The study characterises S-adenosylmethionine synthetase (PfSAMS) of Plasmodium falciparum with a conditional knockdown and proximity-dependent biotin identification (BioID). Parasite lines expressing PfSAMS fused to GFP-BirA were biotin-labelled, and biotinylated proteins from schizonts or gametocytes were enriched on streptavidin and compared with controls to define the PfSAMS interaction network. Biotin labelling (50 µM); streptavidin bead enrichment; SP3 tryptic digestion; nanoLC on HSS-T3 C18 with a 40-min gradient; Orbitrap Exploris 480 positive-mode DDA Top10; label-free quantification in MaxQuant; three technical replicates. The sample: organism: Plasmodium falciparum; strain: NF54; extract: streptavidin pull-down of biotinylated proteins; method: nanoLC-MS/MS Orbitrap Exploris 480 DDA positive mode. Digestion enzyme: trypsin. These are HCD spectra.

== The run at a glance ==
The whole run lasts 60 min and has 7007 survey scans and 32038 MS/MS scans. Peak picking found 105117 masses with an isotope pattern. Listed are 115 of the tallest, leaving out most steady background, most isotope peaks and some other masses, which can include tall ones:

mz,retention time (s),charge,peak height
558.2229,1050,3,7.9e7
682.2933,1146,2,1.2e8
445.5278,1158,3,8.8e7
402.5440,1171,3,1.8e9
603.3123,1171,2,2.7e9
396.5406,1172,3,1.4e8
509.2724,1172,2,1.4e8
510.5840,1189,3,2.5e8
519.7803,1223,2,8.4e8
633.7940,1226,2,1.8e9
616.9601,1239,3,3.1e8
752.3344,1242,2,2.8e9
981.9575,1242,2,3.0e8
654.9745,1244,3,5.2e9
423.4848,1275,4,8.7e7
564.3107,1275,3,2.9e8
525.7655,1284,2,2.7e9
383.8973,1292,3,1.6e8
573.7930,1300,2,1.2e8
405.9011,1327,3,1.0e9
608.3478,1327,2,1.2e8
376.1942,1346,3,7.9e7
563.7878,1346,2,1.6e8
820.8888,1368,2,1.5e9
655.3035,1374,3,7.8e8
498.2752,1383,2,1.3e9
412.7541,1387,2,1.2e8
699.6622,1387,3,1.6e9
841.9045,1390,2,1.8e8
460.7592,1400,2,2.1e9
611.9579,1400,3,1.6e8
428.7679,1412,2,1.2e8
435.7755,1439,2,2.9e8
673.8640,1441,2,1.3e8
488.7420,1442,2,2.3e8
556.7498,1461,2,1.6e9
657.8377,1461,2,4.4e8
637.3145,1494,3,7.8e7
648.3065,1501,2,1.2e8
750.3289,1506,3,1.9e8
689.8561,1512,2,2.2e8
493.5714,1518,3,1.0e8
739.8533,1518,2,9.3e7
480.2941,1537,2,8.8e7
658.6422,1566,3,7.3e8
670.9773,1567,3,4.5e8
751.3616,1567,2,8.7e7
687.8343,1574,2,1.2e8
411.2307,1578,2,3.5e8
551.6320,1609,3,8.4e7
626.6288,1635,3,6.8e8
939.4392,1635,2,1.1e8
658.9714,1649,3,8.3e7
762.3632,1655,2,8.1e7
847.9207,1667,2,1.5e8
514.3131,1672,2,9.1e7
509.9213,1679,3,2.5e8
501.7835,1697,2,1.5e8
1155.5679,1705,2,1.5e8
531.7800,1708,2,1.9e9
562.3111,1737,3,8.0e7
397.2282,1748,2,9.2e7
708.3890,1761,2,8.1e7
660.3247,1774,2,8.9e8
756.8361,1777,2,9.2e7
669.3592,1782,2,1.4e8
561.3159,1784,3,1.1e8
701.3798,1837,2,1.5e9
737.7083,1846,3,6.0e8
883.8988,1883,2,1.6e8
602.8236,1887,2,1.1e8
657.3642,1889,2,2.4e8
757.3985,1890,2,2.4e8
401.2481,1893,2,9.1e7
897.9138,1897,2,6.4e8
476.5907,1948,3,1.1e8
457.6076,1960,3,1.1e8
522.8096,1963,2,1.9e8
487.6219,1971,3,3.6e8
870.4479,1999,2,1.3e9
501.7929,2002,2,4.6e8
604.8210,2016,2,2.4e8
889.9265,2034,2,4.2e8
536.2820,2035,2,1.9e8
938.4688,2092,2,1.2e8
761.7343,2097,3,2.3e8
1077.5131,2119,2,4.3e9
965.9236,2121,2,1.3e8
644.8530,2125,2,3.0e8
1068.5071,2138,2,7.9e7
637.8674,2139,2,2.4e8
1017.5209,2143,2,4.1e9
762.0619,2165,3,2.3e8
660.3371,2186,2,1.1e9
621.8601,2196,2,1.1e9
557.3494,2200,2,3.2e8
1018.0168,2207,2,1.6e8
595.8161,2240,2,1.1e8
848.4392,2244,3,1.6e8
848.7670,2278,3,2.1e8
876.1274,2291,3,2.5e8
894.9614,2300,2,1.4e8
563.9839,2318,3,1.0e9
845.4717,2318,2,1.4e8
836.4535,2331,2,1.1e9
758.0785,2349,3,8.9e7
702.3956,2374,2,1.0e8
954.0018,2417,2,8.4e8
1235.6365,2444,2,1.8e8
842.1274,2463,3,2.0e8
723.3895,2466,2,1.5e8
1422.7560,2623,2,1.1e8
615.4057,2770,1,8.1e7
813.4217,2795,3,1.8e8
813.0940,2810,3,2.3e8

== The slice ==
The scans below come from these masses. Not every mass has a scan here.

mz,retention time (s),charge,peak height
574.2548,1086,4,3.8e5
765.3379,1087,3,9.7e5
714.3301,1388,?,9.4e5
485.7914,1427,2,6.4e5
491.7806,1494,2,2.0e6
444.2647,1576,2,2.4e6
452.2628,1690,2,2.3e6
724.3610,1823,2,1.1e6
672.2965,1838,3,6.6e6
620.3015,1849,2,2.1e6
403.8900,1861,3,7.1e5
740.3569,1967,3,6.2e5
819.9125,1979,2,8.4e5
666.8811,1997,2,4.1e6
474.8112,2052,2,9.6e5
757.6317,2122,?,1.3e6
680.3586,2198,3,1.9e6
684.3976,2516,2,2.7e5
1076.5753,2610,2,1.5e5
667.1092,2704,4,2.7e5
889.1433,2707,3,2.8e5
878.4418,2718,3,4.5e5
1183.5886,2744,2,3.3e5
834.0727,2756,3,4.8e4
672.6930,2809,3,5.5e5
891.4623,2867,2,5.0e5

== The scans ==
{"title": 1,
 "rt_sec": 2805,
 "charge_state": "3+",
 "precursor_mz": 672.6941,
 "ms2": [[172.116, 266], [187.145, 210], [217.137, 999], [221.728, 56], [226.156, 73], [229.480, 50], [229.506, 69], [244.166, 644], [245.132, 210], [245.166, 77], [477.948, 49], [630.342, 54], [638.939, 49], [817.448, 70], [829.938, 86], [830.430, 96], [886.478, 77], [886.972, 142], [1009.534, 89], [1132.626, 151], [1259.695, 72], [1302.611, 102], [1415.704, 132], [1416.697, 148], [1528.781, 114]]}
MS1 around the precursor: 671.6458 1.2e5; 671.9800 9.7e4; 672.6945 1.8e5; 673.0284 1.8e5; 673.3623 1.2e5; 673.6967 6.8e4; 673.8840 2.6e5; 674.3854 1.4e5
Fragment matches: y2 +PK (244.166), y8 (1009.534), y10 +LH (1259.695), y10++ (630.342), y15++ (829.938), y16++ +L (886.478), b2 +MI (245.132), b15++ (830.430), b16++ +L (886.972), y2-H2O (226.156), a2 (217.137)
Proposed peptide: MILGGDAVLHYFDNLLPK
Est. probability: 0.90
Other possibilities: none

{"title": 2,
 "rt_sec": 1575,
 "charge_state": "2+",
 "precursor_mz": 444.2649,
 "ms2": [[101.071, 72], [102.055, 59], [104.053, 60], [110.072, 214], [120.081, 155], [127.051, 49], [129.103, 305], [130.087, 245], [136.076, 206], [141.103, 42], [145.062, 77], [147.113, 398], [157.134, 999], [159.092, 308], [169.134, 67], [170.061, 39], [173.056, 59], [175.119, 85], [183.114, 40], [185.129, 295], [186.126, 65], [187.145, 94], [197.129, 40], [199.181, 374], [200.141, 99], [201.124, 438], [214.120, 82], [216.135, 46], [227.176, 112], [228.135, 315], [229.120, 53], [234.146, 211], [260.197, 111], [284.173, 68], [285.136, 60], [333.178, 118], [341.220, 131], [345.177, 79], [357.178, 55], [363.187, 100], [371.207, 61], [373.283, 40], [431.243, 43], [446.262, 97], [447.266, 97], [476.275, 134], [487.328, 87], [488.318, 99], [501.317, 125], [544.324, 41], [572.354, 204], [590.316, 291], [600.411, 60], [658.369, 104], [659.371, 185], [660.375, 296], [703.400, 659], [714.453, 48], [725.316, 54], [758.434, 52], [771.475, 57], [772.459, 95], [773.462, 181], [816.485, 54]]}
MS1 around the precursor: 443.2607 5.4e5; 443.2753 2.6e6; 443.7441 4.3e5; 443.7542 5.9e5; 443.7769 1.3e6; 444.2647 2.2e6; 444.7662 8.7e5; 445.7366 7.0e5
Fragment matches: y1 +K (147.113), y2 +S (234.146), y3 +E (363.187), y4 +L (476.275), y5 +N (590.316), y6 +L (703.400), y7 +L (816.485), b2 +AL (185.129), y1-H2O (129.103), y1-NH3 (130.087), y2-H2O (216.135), y3-H2O (345.177), a2 (157.134), internal-NLE (357.178), immonium E (102.055)
Proposed peptide: ALLNLESK
Est. probability: 0.99
Other possibilities: none
Apparently also in the isolation window: LLNVIGEK (2+, m/z 443.28): b2 (227.176), y3 (333.178), b3 (341.220), y4 (446.262), y6 (659.371), y7 (772.459)

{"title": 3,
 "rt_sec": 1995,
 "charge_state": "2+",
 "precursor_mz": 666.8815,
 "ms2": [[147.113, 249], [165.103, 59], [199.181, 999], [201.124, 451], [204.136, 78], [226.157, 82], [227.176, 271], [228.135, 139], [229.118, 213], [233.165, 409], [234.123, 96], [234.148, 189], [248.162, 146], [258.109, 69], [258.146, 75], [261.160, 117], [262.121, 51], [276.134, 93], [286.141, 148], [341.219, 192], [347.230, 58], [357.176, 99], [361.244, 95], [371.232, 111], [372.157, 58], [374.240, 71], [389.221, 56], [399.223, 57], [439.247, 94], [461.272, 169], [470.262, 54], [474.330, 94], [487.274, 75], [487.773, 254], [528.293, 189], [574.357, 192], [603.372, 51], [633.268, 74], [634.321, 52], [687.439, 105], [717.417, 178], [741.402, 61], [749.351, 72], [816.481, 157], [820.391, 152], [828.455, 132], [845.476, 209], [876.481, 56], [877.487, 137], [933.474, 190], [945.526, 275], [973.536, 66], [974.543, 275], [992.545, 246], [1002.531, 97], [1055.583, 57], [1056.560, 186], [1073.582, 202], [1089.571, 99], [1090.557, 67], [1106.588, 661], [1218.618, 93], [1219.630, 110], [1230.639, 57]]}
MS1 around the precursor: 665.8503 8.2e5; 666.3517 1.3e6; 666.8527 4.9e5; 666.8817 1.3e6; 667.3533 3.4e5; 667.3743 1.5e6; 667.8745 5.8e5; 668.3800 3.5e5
Fragment matches: y1 +K (147.113), y2 +T (248.162), y3 +L (361.244), y4 +L (474.330), y5 +E (603.372), y6 +N (717.417), y7 +Q (845.476), y8 +F (992.545), y9 +N (1106.588), b2 +LI (227.176), b3 +N (341.219), y7-NH3 (828.455), y8-H2O (974.543), y8-H2O++ (487.773), y9-NH3 (1089.571), a2 (199.181), internal-IN (228.135), internal-NF-CO (234.123), internal-NF (262.121), internal-FQ (276.134), internal-NEL (357.176), internal-NELL (470.262)
Proposed peptide: LINFQNELLTK
Est. probability: 0.99
Other possibilities: none
Apparently also in the isolation window: LFQEEILNISK (2+, m/z 667.37): b2 (261.160), y3 (347.230), b3 (389.221), y4 (461.272), y5 (574.357), y6 (687.439), y7 (816.481), y8 (945.526), y9 (1073.582)

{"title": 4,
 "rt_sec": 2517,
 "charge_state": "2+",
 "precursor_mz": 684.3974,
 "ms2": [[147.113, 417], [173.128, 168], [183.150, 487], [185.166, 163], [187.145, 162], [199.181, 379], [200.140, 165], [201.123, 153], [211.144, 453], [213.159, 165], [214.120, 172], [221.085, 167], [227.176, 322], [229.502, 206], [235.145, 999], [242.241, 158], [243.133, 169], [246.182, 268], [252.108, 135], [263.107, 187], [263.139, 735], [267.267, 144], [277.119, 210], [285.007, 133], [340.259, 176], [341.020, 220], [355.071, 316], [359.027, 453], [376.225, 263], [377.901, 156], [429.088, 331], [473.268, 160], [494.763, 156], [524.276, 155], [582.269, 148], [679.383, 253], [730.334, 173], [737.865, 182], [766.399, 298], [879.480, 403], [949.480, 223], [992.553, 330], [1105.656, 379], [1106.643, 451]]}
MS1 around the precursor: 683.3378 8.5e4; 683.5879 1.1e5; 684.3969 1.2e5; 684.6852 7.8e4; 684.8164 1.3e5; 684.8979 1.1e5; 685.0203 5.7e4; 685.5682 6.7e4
Fragment matches: y1 +K (147.113), y2 +V (246.182), y4 +YD (524.276), y6 +LE (766.399), y7 +L (879.480), y8 +L (992.553), y9 +L (1105.656), b2 +YV (263.139), b3 +L (376.225), a2 (235.145), internal-LLL (340.259)
Proposed peptide: YVLLLLEYDVK
Est. probability: 0.99
Other possibilities: none

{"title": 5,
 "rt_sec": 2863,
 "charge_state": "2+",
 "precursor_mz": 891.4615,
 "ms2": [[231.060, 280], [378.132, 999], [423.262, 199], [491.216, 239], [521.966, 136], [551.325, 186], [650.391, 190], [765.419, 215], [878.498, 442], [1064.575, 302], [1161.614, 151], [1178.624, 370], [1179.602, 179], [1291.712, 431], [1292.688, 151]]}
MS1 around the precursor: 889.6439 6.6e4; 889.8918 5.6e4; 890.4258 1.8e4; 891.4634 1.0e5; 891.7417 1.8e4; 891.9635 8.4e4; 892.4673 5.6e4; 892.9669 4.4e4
Fragment matches: y3 +YLK (423.262), y4 +Q (551.325), y5 +V (650.391), y6 +D (765.419), y7 +L (878.498), y8 +W (1064.575), y9 +N (1178.624), y10 +L (1291.712), b2 +DD (231.060), b3 +F (378.132), b4 +I (491.216)
Proposed peptide: DDFILNWLDVQYLK
Est. probability: 0.99
Other possibilities: none

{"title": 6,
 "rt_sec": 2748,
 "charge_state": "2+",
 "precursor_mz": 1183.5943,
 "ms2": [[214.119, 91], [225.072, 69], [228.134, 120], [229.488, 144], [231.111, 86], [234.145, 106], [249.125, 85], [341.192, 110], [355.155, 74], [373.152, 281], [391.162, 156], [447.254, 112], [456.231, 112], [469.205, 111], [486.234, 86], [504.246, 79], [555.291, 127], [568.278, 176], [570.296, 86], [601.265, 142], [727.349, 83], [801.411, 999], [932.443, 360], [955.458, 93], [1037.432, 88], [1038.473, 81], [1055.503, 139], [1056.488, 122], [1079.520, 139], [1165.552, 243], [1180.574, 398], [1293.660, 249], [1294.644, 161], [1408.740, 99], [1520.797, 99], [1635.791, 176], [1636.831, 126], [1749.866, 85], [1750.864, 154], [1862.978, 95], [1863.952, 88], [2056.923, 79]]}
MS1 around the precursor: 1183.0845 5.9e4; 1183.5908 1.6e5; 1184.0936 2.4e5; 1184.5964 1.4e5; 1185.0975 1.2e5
Fragment matches: y2 +SK (234.145), y4 +NV (447.254), y7 +PQE (801.411), y8 +M (932.443), y9 +F (1079.520), y10 +T (1180.574), y11 +I (1293.660), y13 +NL (1520.797), y14 +D (1635.791), b3 +EFN (391.162), b4 +L (504.246), b3-H2O (373.152), b4-H2O (486.234), b5-NH3 (601.265), b9-H2O (1055.503), b9-NH3 (1056.488), a2 (249.125), internal-NV (214.119), internal-NL (228.134), internal-PQEN (469.205)
Proposed peptide: EFNLNLDNLITFMPQENVSK
Est. probability: 0.99
Other possibilities: none

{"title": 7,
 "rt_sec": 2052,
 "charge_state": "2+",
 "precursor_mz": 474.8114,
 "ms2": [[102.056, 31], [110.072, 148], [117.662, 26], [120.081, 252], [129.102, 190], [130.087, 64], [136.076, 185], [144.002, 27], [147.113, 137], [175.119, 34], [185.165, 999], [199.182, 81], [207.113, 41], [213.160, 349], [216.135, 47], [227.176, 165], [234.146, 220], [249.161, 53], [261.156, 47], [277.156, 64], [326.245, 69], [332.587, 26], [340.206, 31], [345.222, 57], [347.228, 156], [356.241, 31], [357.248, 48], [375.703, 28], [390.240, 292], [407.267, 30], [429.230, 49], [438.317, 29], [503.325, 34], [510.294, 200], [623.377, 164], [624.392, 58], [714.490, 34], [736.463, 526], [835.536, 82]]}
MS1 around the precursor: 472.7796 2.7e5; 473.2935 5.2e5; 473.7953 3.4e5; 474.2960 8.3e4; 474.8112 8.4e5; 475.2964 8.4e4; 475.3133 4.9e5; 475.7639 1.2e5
Fragment matches: y1 +K (147.113), y2 +S (234.146), y3 +I (347.228), y4 +Y (510.294), y5 +L (623.377), y6 +L (736.463), y7 +V (835.536), b2 +LV (213.160), b3 +L (326.245), y1-H2O (129.102), y1-NH3 (130.087), y2-H2O (216.135), a2 (185.165), internal-LL-CO (199.182), internal-LL (227.176), internal-LY-CO (249.161), internal-LY (277.156), internal-LLY (390.240), internal-LLYI (503.325), immonium Y (136.076)
Proposed peptide: LVLLYISK
Est. probability: 0.99
Other possibilities: none

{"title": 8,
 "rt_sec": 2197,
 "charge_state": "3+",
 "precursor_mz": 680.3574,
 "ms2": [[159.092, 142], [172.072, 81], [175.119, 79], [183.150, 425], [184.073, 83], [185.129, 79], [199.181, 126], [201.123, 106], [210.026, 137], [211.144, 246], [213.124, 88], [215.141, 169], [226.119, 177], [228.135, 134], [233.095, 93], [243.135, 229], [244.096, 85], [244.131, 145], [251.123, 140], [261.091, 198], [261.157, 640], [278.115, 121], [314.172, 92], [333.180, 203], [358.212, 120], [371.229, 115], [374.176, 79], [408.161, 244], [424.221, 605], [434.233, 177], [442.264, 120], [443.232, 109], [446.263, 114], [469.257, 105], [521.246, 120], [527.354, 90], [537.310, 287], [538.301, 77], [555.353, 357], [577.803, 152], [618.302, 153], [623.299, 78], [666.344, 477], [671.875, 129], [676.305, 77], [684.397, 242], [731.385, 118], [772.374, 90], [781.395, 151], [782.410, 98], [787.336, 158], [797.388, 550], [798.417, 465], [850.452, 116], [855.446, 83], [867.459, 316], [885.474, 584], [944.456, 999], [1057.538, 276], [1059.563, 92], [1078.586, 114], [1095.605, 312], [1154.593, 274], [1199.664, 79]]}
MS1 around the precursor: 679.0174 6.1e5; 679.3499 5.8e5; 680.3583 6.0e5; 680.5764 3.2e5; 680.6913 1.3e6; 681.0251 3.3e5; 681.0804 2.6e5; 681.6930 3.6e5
Fragment matches: y2 +NK (261.157), y3 +Y (424.221), y4 +I (537.310), y5 +E (666.344), y6 +M (797.388), y7 +F (944.456), y8 +L (1057.538), y9 +P (1154.593), y9++ (577.803), b3 +KIE (371.229), b4 +A (442.264), b5 +L (555.353), b6 +E (684.397), b8 +NS (885.474), b8++ (443.232), b10 +PL (1095.605), y2-NH3 (244.131), b4-NH3++ (213.124), b7-NH3 (781.395), b8-H2O (867.459), b8-H2O++ (434.233), b10-NH3 (1078.586), a5 (527.354), internal-PL-CO (183.150), internal-AL (185.129), internal-PL (211.144), internal-IE-CO (215.141), internal-ME-CO (233.095), internal-IE (243.135), internal-ME (261.091), internal-YN (278.115), internal-IEA (314.172), internal-PLF (358.212), internal-MEI (374.176), internal-FME (408.161), internal-LFME (521.246), internal-PLFMEI (731.385)
Proposed peptide: KIEALENSPLFMEIYNK
Est. probability: 0.99
Other possibilities: none

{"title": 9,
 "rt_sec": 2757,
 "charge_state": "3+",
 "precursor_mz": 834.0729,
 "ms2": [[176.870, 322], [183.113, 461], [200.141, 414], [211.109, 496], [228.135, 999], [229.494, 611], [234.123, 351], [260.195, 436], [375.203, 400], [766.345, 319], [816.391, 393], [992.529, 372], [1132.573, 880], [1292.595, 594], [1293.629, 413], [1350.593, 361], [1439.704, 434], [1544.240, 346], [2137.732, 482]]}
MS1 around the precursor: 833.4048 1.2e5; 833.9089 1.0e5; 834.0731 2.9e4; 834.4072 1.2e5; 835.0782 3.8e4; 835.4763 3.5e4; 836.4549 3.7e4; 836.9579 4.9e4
Fragment matches: none
Proposed peptide: none found

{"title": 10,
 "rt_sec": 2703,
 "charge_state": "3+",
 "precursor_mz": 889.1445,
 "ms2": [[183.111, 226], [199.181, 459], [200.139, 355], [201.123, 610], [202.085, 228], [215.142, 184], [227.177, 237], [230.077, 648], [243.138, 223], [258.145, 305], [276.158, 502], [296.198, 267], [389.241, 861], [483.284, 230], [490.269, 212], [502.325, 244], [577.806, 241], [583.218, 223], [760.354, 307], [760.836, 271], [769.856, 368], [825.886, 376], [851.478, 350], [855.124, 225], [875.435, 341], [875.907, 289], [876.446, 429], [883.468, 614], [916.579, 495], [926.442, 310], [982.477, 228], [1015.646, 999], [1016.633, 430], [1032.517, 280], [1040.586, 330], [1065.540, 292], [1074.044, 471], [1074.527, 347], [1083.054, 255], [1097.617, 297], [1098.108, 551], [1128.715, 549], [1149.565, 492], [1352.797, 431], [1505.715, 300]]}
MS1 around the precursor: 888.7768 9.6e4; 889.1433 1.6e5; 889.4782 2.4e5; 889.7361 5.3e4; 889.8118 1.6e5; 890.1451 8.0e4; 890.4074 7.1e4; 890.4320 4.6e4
Fragment matches: y2 +EK (276.158), y3 +L (389.241), y4 +I (502.325), y8 (916.579), y9 +V (1015.646), y10 +L (1128.715), y12 +SH (1352.797), y18++ (1040.586), y19++ +N (1097.617), b2 +ND (230.077), b14++ (825.886), b15++ +V (875.435), b17++ +TI (982.477), y2-H2O (258.145), b13-H2O++ (760.354), b13-NH3++ (760.836), b19-NH3++ (1074.044), a2 (202.085), p-NH3+++ (883.468), internal-IL-CO (199.181), internal-IS (201.123), internal-IL (227.177)
Proposed peptide: NDNKNEELENISHLVTIVTILEK
Est. probability: 0.99
Other possibilities: none

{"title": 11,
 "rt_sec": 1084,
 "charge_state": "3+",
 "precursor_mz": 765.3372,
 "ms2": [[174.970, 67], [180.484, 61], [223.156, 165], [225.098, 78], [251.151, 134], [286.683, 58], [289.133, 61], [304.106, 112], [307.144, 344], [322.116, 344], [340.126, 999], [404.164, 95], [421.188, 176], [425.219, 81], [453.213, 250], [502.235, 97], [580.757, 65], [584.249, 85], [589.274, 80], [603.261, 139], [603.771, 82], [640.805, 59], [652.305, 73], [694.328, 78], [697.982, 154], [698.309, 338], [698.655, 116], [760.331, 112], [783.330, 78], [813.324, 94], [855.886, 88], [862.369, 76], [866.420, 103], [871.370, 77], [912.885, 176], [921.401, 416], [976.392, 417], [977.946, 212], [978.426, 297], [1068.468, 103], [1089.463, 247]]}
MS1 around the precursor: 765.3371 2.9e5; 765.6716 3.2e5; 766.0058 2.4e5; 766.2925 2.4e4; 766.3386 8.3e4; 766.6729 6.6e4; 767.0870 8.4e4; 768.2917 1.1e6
Fragment matches: y2 +C(+57.02)K (307.144), y3 +N (421.188), y4 +Y (584.249), y6 +DN (813.324), y7 +Y (976.392), y8 +I (1089.463), y15++ (921.401), y16++ +I (977.946), y17+++ +H (697.982), b3 +DSH (340.126), b4 +I (453.213), b10 (1068.468), b11++ +H (603.261), b15++ (855.886), y2-H2O (289.133), y3-NH3 (404.164), y12-NH3++ (783.330), y14-NH3++ (862.369), y15-NH3++ (912.885), b3-H2O (322.116), b7-H2O (694.328), a4 (425.219), internal-HI-CO (223.156), internal-SH (225.098), internal-HI (251.151)
Proposed peptide: DSHITSAQNNHIYDNYNC(+57.02)K
Est. probability: 0.99
Other possibilities: none

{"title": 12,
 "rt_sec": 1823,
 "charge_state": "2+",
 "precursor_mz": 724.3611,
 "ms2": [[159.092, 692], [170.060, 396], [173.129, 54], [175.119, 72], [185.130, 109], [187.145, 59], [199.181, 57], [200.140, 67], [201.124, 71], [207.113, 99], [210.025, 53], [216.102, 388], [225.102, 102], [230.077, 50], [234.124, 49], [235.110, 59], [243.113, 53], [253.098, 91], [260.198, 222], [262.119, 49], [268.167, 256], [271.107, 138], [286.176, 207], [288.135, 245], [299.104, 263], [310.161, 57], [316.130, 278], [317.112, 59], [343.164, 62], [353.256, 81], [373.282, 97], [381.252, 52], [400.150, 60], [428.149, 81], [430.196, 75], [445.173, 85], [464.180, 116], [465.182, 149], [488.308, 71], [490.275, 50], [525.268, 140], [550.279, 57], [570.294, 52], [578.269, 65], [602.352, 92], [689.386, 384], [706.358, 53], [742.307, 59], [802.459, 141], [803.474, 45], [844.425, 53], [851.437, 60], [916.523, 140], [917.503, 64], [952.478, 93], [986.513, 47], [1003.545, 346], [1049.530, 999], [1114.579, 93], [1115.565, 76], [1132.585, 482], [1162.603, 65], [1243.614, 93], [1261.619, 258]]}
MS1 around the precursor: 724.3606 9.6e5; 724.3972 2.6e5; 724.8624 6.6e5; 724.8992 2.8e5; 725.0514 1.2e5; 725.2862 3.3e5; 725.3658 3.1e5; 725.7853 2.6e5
Fragment matches: y2 +LK (260.198), y3 +L (373.282), y4 +D (488.308), y5 +N (602.352), y6 +S (689.386), y9 +SNL (1003.545), y10 +E (1132.585), y11 +E (1261.619), b2 +WE (316.130), b3 +E (445.173), y9-NH3 (986.513), y10-H2O (1114.579), y10-NH3 (1115.565), y11-H2O (1243.614), b6-NH3 (742.307), a2 (288.135), internal-LS-CO (173.129), internal-LS (201.124), internal-ND (230.077), internal-SND (317.112), internal-NDL (343.164), internal-LSND (430.196), immonium W (159.092)
Proposed peptide: WEESNLSNDLLK
Est. probability: 0.99
Other possibilities: none

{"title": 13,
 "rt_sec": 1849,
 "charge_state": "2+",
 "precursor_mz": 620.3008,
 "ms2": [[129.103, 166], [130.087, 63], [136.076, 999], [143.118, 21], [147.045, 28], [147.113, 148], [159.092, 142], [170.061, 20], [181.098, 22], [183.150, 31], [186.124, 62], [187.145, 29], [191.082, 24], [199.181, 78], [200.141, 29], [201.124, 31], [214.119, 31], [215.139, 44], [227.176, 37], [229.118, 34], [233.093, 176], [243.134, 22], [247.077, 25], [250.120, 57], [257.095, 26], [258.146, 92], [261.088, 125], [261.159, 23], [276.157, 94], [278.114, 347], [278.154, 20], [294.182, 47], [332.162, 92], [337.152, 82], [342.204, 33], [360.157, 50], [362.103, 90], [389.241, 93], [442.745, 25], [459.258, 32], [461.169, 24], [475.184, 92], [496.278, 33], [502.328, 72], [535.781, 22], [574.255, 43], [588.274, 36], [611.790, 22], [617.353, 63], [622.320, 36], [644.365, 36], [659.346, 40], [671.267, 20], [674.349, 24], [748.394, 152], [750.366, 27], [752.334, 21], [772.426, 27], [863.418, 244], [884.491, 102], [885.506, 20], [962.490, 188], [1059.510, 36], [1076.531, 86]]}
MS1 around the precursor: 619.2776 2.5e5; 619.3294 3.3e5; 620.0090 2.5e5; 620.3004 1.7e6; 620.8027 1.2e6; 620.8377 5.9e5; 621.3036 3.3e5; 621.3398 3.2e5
Fragment matches: y1 +K (147.113), y2 +E (276.157), y3 +L (389.241), y4 +L (502.328), y5 +D (617.353), y6 +M (748.394), y7 +D (863.418), y8 +V (962.490), y9 +N (1076.531), b2 +YN (278.114), y1-H2O (129.103), y1-NH3 (130.087), y2-H2O (258.146), y9-NH3 (1059.510), b2-NH3 (261.088), b3-NH3 (360.157), b4-NH3 (475.184), a2 (250.120), p-NH3++ (611.790), internal-NV-CO (186.124), internal-LL-CO (199.181), internal-DL-CO (201.124), internal-NV (214.119), internal-LE-CO (215.139), internal-LL (227.176), internal-DL (229.118), internal-LE (243.134), internal-DM (247.077), internal-DLL (342.204), internal-DMD (362.103), internal-VDMD (461.169), immonium Y (136.076)
Proposed peptide: YNVDMDLLEK
Est. probability: 0.99
Other possibilities: none

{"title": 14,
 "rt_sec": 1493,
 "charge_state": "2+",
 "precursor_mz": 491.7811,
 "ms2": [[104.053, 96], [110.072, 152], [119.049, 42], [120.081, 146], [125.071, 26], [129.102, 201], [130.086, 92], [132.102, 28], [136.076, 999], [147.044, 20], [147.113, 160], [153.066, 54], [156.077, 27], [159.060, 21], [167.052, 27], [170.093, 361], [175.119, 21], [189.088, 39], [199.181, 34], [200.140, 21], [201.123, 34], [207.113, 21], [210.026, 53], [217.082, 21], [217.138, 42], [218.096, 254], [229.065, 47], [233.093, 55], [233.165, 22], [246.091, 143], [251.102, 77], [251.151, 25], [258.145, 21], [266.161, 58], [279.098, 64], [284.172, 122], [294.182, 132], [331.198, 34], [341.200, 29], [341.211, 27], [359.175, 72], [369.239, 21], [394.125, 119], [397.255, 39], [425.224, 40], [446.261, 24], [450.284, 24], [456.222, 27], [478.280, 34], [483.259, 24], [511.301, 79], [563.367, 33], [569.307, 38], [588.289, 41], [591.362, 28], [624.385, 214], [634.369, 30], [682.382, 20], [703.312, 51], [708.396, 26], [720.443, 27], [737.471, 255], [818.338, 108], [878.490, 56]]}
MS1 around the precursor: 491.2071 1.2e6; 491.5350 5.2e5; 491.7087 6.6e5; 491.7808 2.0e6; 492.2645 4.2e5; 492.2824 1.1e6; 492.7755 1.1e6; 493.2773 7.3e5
Fragment matches: y1 +K (147.113), y2 +H (284.172), y3 +L (397.255), y4 +N (511.301), y5 +L (624.385), y6 +L (737.471), y6++ (369.239), b2 +NM (246.091), b3 +L (359.175), y1-H2O (129.102), y1-NH3 (130.086), y2-H2O (266.161), y6-NH3 (720.443), b2-NH3 (229.065), a2 (218.096), internal-LNLH (478.280), immonium M (104.053), immonium H (110.072)
Proposed peptide: NMLLNLHK
Est. probability: 0.99
Other possibilities: none
Apparently also in the isolation window: YDDYMFK (2+, m/z 491.21): b2 (279.098), y2 (294.182), b3 (394.125), y3 (425.224), y4 (588.289), y5 (703.312), y6 (818.338)

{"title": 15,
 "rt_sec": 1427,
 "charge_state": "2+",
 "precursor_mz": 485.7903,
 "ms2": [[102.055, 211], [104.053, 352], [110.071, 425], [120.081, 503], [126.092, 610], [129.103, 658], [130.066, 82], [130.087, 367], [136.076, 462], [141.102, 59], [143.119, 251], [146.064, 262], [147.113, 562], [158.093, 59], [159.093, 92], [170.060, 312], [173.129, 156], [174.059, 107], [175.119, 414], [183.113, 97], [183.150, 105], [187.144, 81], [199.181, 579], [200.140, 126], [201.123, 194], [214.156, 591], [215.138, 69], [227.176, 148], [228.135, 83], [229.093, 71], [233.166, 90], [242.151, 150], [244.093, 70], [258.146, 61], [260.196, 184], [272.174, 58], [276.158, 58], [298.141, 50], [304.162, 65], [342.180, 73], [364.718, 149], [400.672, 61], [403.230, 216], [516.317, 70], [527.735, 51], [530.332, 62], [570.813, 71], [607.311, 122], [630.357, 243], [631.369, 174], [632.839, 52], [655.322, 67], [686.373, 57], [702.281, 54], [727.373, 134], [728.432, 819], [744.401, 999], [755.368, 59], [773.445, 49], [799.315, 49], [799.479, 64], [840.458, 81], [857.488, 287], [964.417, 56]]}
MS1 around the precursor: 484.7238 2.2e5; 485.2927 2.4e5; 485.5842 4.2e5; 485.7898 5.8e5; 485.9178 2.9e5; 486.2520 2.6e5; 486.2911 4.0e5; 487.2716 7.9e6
Fragment matches: y1 +R (175.119), y2 +E (304.162), y3 +V (403.230), y4 +I (516.317), y5 +N (630.357), y6 +N (744.401), y7 +L (857.488), b2 +IL (227.176), y1-NH3 (158.093), y6-NH3 (727.373), y7-NH3 (840.458), a2 (199.181), internal-LNN (342.180), immonium E (102.055)
Proposed peptide: ILNNIVER
Est. probability: 0.99
Other possibilities: none

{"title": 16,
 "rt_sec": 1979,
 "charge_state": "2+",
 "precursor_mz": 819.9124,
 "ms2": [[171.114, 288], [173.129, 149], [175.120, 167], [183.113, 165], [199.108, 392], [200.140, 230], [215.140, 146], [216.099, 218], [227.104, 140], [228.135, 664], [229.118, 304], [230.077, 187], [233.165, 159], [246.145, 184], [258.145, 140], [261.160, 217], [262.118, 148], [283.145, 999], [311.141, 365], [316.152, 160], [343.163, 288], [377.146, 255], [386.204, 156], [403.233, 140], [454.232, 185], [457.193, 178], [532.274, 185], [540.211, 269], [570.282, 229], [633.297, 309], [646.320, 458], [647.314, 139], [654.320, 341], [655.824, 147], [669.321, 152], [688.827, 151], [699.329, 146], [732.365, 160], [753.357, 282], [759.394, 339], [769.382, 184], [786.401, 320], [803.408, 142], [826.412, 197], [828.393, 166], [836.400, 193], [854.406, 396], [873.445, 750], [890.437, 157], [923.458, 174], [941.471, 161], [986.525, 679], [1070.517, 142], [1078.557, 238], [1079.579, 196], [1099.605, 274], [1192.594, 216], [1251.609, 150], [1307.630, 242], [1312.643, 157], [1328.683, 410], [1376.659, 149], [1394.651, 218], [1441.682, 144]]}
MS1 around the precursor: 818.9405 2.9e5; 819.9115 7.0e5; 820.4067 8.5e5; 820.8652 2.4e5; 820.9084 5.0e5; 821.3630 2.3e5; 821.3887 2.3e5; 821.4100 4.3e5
Fragment matches: y3 +QQK (403.233), y4 +E (532.274), y5 +N (646.320), y6 +L (759.394), y7 +N (873.445), y8 +L (986.525), y9 +L (1099.605), y11 +ND (1328.683), b2 +YF (311.141), b4 +ND (540.211), y2-NH3 (258.145), y3-NH3 (386.204), a2 (283.145), internal-NDL (343.163), internal-FND (377.146)
Proposed peptide: YFNDLLNLNEQQK
Est. probability: 0.99
Other possibilities: none

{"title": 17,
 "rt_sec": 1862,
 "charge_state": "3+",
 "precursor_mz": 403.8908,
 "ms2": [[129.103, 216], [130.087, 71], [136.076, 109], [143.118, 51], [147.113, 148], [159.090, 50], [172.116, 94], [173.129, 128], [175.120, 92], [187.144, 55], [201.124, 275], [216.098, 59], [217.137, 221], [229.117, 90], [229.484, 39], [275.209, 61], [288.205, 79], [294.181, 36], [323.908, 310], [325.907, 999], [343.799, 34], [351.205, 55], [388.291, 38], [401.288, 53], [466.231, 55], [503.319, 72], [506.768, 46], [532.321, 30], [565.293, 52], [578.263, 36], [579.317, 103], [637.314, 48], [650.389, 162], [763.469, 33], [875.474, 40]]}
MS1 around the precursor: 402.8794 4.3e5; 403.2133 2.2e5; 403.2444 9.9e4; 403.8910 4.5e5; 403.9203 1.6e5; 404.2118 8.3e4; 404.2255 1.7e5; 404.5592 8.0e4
Fragment matches: y1 +K (147.113), y2 +K (275.209), y3 +I (388.291), y4 +D (503.319), y5 +F (650.389), y6 +I (763.469), y1-H2O (129.103), y1-NH3 (130.087), a2 (217.137)
Proposed peptide: MIDSIFDIKK
Est. probability: 0.98
Other possibilities: none

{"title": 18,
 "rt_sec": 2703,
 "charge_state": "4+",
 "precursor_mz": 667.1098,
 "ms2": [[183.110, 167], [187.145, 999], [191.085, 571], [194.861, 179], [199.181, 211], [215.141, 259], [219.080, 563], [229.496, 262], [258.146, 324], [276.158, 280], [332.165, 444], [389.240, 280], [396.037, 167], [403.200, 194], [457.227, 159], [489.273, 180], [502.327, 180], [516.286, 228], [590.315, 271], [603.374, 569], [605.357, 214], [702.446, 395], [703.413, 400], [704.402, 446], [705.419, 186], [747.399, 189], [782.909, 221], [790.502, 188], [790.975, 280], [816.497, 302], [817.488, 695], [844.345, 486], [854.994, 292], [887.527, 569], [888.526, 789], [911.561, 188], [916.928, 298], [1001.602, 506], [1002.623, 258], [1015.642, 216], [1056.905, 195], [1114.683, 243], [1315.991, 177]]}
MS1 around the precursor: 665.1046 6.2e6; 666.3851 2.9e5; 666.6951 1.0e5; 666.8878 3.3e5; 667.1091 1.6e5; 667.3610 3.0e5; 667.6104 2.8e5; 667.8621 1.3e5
Same neutral mass as scan 10, in a different charge state and at about the same time. The peaks in common include that scan's y2, y3, y4 and y9.
Fragment matches: y2 +EK (276.158), y3 +L (389.240), y4 +I (502.327), y5 +T (603.374), y6 +V (702.446), y9 +VTI (1015.642), y15++ (854.994), b7 (844.345), y2-H2O (258.146)
Proposed peptide: NDNKNEELENISHLVTIVTILEK
Est. probability: 0.90
Other possibilities: none
Apparently also in the isolation window: SMLLAILTAAAEK (2+, m/z 666.39): b2 (219.080), b3 (332.165), b5 (516.286), y6 (590.315), y9 (887.527)

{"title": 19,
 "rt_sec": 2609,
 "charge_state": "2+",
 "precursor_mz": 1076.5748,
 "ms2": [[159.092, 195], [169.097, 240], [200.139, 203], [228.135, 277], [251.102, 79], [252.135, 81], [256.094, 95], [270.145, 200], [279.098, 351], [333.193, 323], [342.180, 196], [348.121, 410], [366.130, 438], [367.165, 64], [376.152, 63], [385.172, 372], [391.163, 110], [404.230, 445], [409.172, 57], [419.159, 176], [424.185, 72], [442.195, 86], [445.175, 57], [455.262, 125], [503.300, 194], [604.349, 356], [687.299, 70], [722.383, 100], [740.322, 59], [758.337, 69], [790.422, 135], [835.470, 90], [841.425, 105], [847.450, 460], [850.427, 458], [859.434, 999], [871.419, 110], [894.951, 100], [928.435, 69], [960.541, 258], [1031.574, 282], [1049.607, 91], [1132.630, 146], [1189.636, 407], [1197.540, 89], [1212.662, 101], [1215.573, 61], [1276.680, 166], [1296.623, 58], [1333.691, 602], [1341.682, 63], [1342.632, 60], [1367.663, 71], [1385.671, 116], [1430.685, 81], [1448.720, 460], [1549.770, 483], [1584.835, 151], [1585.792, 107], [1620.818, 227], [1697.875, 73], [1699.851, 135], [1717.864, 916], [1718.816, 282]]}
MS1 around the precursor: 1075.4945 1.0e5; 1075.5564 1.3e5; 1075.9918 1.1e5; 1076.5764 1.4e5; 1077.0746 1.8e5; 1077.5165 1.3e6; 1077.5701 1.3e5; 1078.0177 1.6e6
Fragment matches: y6 (722.383), y7 +I (835.470), y9 +TI (1049.607), y10 +Y (1212.662), y14 (1697.875), b2 +NI (228.135), b3 +N (342.180), b4 +L (455.262), a2 (200.139)
Proposed peptide: NINLLNEEYTIINSVQFK
Est. probability: 0.90
Other possibilities: none
Apparently also in the isolation window: YDSAPATDGSGTALGWTVAWK (2+, m/z 1077.52): b2 (279.098), y2 (333.193), b3 (366.130), y3 (404.230), y4 (503.300), y5 (604.349), y6 (790.422), y7 (847.450), y9 (1031.574), y11 (1189.636), y13 (1333.691), y14 (1448.720), y15 (1549.770), y17 (1717.864)

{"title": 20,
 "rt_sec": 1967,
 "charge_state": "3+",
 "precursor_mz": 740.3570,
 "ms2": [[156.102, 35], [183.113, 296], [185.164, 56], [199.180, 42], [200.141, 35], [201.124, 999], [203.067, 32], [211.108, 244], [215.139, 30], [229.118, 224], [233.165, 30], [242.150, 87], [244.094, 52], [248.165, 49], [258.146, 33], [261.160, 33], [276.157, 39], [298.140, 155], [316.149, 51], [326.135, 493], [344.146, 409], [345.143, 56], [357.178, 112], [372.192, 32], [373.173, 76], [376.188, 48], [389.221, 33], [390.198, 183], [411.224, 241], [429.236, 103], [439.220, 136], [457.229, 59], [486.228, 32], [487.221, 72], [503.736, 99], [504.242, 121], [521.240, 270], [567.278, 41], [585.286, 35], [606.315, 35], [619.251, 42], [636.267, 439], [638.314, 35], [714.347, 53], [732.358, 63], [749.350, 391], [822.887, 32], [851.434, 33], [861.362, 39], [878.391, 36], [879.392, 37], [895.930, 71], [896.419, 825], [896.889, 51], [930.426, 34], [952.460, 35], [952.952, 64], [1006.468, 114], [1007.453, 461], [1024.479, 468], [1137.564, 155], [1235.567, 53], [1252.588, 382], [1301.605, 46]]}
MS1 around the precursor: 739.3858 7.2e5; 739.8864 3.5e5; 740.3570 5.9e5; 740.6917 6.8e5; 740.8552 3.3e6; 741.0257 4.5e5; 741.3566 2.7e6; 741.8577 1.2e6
Fragment matches: y2 +TK (248.165), y5 +FNE (638.314), y7 +EY (930.426), y10 +NEK (1301.605), y14++ (895.930), y15++ +L (952.460), b2 +DS (203.067), b3 +I (316.149), b4 +L (429.236), y8-NH3++ (521.240), y9-H2O++ (585.286), b3-H2O (298.140), b4-H2O (411.224)
Proposed peptide: DSILFDNINEKEYFNETK
Est. probability: 0.90
Other possibilities: none

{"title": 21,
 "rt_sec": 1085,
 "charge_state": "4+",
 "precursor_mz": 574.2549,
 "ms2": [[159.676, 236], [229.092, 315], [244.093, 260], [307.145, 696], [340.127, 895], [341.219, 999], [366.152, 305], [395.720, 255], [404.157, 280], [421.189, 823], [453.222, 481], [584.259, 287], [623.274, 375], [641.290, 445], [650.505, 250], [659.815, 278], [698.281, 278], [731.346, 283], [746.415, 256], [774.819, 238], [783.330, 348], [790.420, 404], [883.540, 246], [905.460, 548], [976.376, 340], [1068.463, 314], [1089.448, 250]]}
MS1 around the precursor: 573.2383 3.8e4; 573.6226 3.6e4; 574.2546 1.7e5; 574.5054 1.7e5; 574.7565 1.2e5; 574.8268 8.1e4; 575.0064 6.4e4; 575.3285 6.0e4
The same neutral mass as scan 11, in a different charge state and at about the same time. Shared peaks include scan 11's b3, b10, y2, y3, y4, y7 and y8.
Fragment matches: y2 +C(+57.02)K (307.145), y3 +N (421.189), y4 +Y (584.259), y5 +N (698.281), y7 +YD (976.376), y8 +I (1089.448), b3 +DSH (340.127), b6 +ITS (641.290), b10 (1068.463), b12++ +HI (659.815), y3-NH3 (404.157), y12-NH3++ (783.330), b6-H2O (623.274), internal-NN (229.092), internal-NNH (366.152)
Proposed peptide: DSHITSAQNNHIYDNYNC(+57.02)K
Est. probability: 0.99
Other possibilities: none

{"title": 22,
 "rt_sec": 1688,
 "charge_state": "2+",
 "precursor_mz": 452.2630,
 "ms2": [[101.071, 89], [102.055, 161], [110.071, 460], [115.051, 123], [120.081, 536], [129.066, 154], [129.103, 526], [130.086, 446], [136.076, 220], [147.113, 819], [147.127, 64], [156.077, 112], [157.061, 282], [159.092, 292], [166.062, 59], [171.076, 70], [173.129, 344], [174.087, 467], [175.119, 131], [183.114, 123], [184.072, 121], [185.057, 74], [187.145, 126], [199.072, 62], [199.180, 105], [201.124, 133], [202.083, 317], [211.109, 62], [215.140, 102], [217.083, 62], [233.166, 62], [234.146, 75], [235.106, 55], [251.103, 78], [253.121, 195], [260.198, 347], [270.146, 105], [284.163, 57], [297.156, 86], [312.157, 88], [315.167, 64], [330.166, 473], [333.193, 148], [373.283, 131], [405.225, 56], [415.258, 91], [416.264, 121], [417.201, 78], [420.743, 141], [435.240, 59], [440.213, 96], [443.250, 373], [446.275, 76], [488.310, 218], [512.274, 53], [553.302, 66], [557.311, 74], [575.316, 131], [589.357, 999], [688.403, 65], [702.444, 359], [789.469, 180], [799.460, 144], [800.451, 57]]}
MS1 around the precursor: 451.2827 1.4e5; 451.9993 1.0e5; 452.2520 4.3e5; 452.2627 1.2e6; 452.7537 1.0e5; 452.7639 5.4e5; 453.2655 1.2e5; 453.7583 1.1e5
Fragment matches: y1 +K (147.113), y2 +I (260.198), y3 +I (373.283), y4 +D (488.310), y5 +T (589.357), y6 +I (702.444), y7 +S (789.469), b2 +NS (202.083), b3 +I (315.167), y1-H2O (129.103), y1-NH3 (130.086), b2-H2O (184.072), b2-NH3 (185.057), b3-H2O (297.156), a2 (174.087), internal-SI-CO (173.129), internal-SI-H2O (183.114), internal-IT-CO (187.145), internal-TD-H2O (199.072), internal-SI (201.124), internal-IT (215.140), internal-TD (217.083), internal-ITD-H2O (312.157), internal-ITD (330.166), internal-SITD (417.201), internal-ITDI (443.250)
Proposed peptide: NSITDIIK
Est. probability: 0.99
Other possibilities: none

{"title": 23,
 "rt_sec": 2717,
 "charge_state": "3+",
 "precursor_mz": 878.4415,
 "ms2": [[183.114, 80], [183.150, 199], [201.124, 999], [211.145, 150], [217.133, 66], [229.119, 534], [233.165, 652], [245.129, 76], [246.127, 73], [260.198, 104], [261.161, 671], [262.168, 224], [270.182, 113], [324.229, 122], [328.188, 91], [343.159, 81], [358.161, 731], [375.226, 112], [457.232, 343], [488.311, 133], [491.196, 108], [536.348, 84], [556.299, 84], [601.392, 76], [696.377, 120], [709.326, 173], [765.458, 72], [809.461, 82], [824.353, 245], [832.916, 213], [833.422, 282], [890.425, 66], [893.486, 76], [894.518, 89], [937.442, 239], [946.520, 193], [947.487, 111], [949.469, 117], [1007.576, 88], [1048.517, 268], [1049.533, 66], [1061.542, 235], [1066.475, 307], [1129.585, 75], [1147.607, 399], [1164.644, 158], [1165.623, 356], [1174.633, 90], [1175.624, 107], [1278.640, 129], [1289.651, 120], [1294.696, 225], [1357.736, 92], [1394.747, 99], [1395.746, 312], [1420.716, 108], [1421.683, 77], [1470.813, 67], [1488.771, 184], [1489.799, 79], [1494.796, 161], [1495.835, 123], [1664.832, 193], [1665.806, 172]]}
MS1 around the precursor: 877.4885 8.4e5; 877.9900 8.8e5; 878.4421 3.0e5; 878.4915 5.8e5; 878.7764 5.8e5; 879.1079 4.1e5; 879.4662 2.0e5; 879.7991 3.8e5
Fragment matches: none
Proposed peptide: unassigned
Several fragments fit a peptide of similar m/z: LFVTEGTLEYLLLDK (2+, m/z 877.49): b2 (261.161), y3 (375.226), y4 (488.311), y5 (601.392), y10 (1164.644), y12 (1394.747)

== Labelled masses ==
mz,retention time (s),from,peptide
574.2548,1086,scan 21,DSHITSAQNNHIYDNYNC(+57.02)K
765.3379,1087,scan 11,DSHITSAQNNHIYDNYNC(+57.02)K
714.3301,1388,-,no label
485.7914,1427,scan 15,ILNNIVER
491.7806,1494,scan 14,NMLLNLHK
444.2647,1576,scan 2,ALLNLESK
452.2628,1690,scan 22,NSITDIIK
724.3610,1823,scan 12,WEESNLSNDLLK
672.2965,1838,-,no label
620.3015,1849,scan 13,YNVDMDLLEK
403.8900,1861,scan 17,MIDSIFDIKK
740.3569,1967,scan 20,DSILFDNINEKEYFNETK
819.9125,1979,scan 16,YFNDLLNLNEQQK
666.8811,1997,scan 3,LINFQNELLTK
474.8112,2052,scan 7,LVLLYISK
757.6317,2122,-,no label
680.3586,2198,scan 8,KIEALENSPLFMEIYNK
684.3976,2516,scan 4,YVLLLLEYDVK
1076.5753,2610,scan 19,NINLLNEEYTIINSVQFK
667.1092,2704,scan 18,NDNKNEELENISHLVTIVTILEK
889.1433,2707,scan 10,NDNKNEELENISHLVTIVTILEK
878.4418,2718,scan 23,no label
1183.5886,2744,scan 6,EFNLNLDNLITFMPQENVSK
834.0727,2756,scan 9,no label
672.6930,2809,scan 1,MILGGDAVLHYFDNLLPK
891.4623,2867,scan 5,DDFILNWLDVQYLK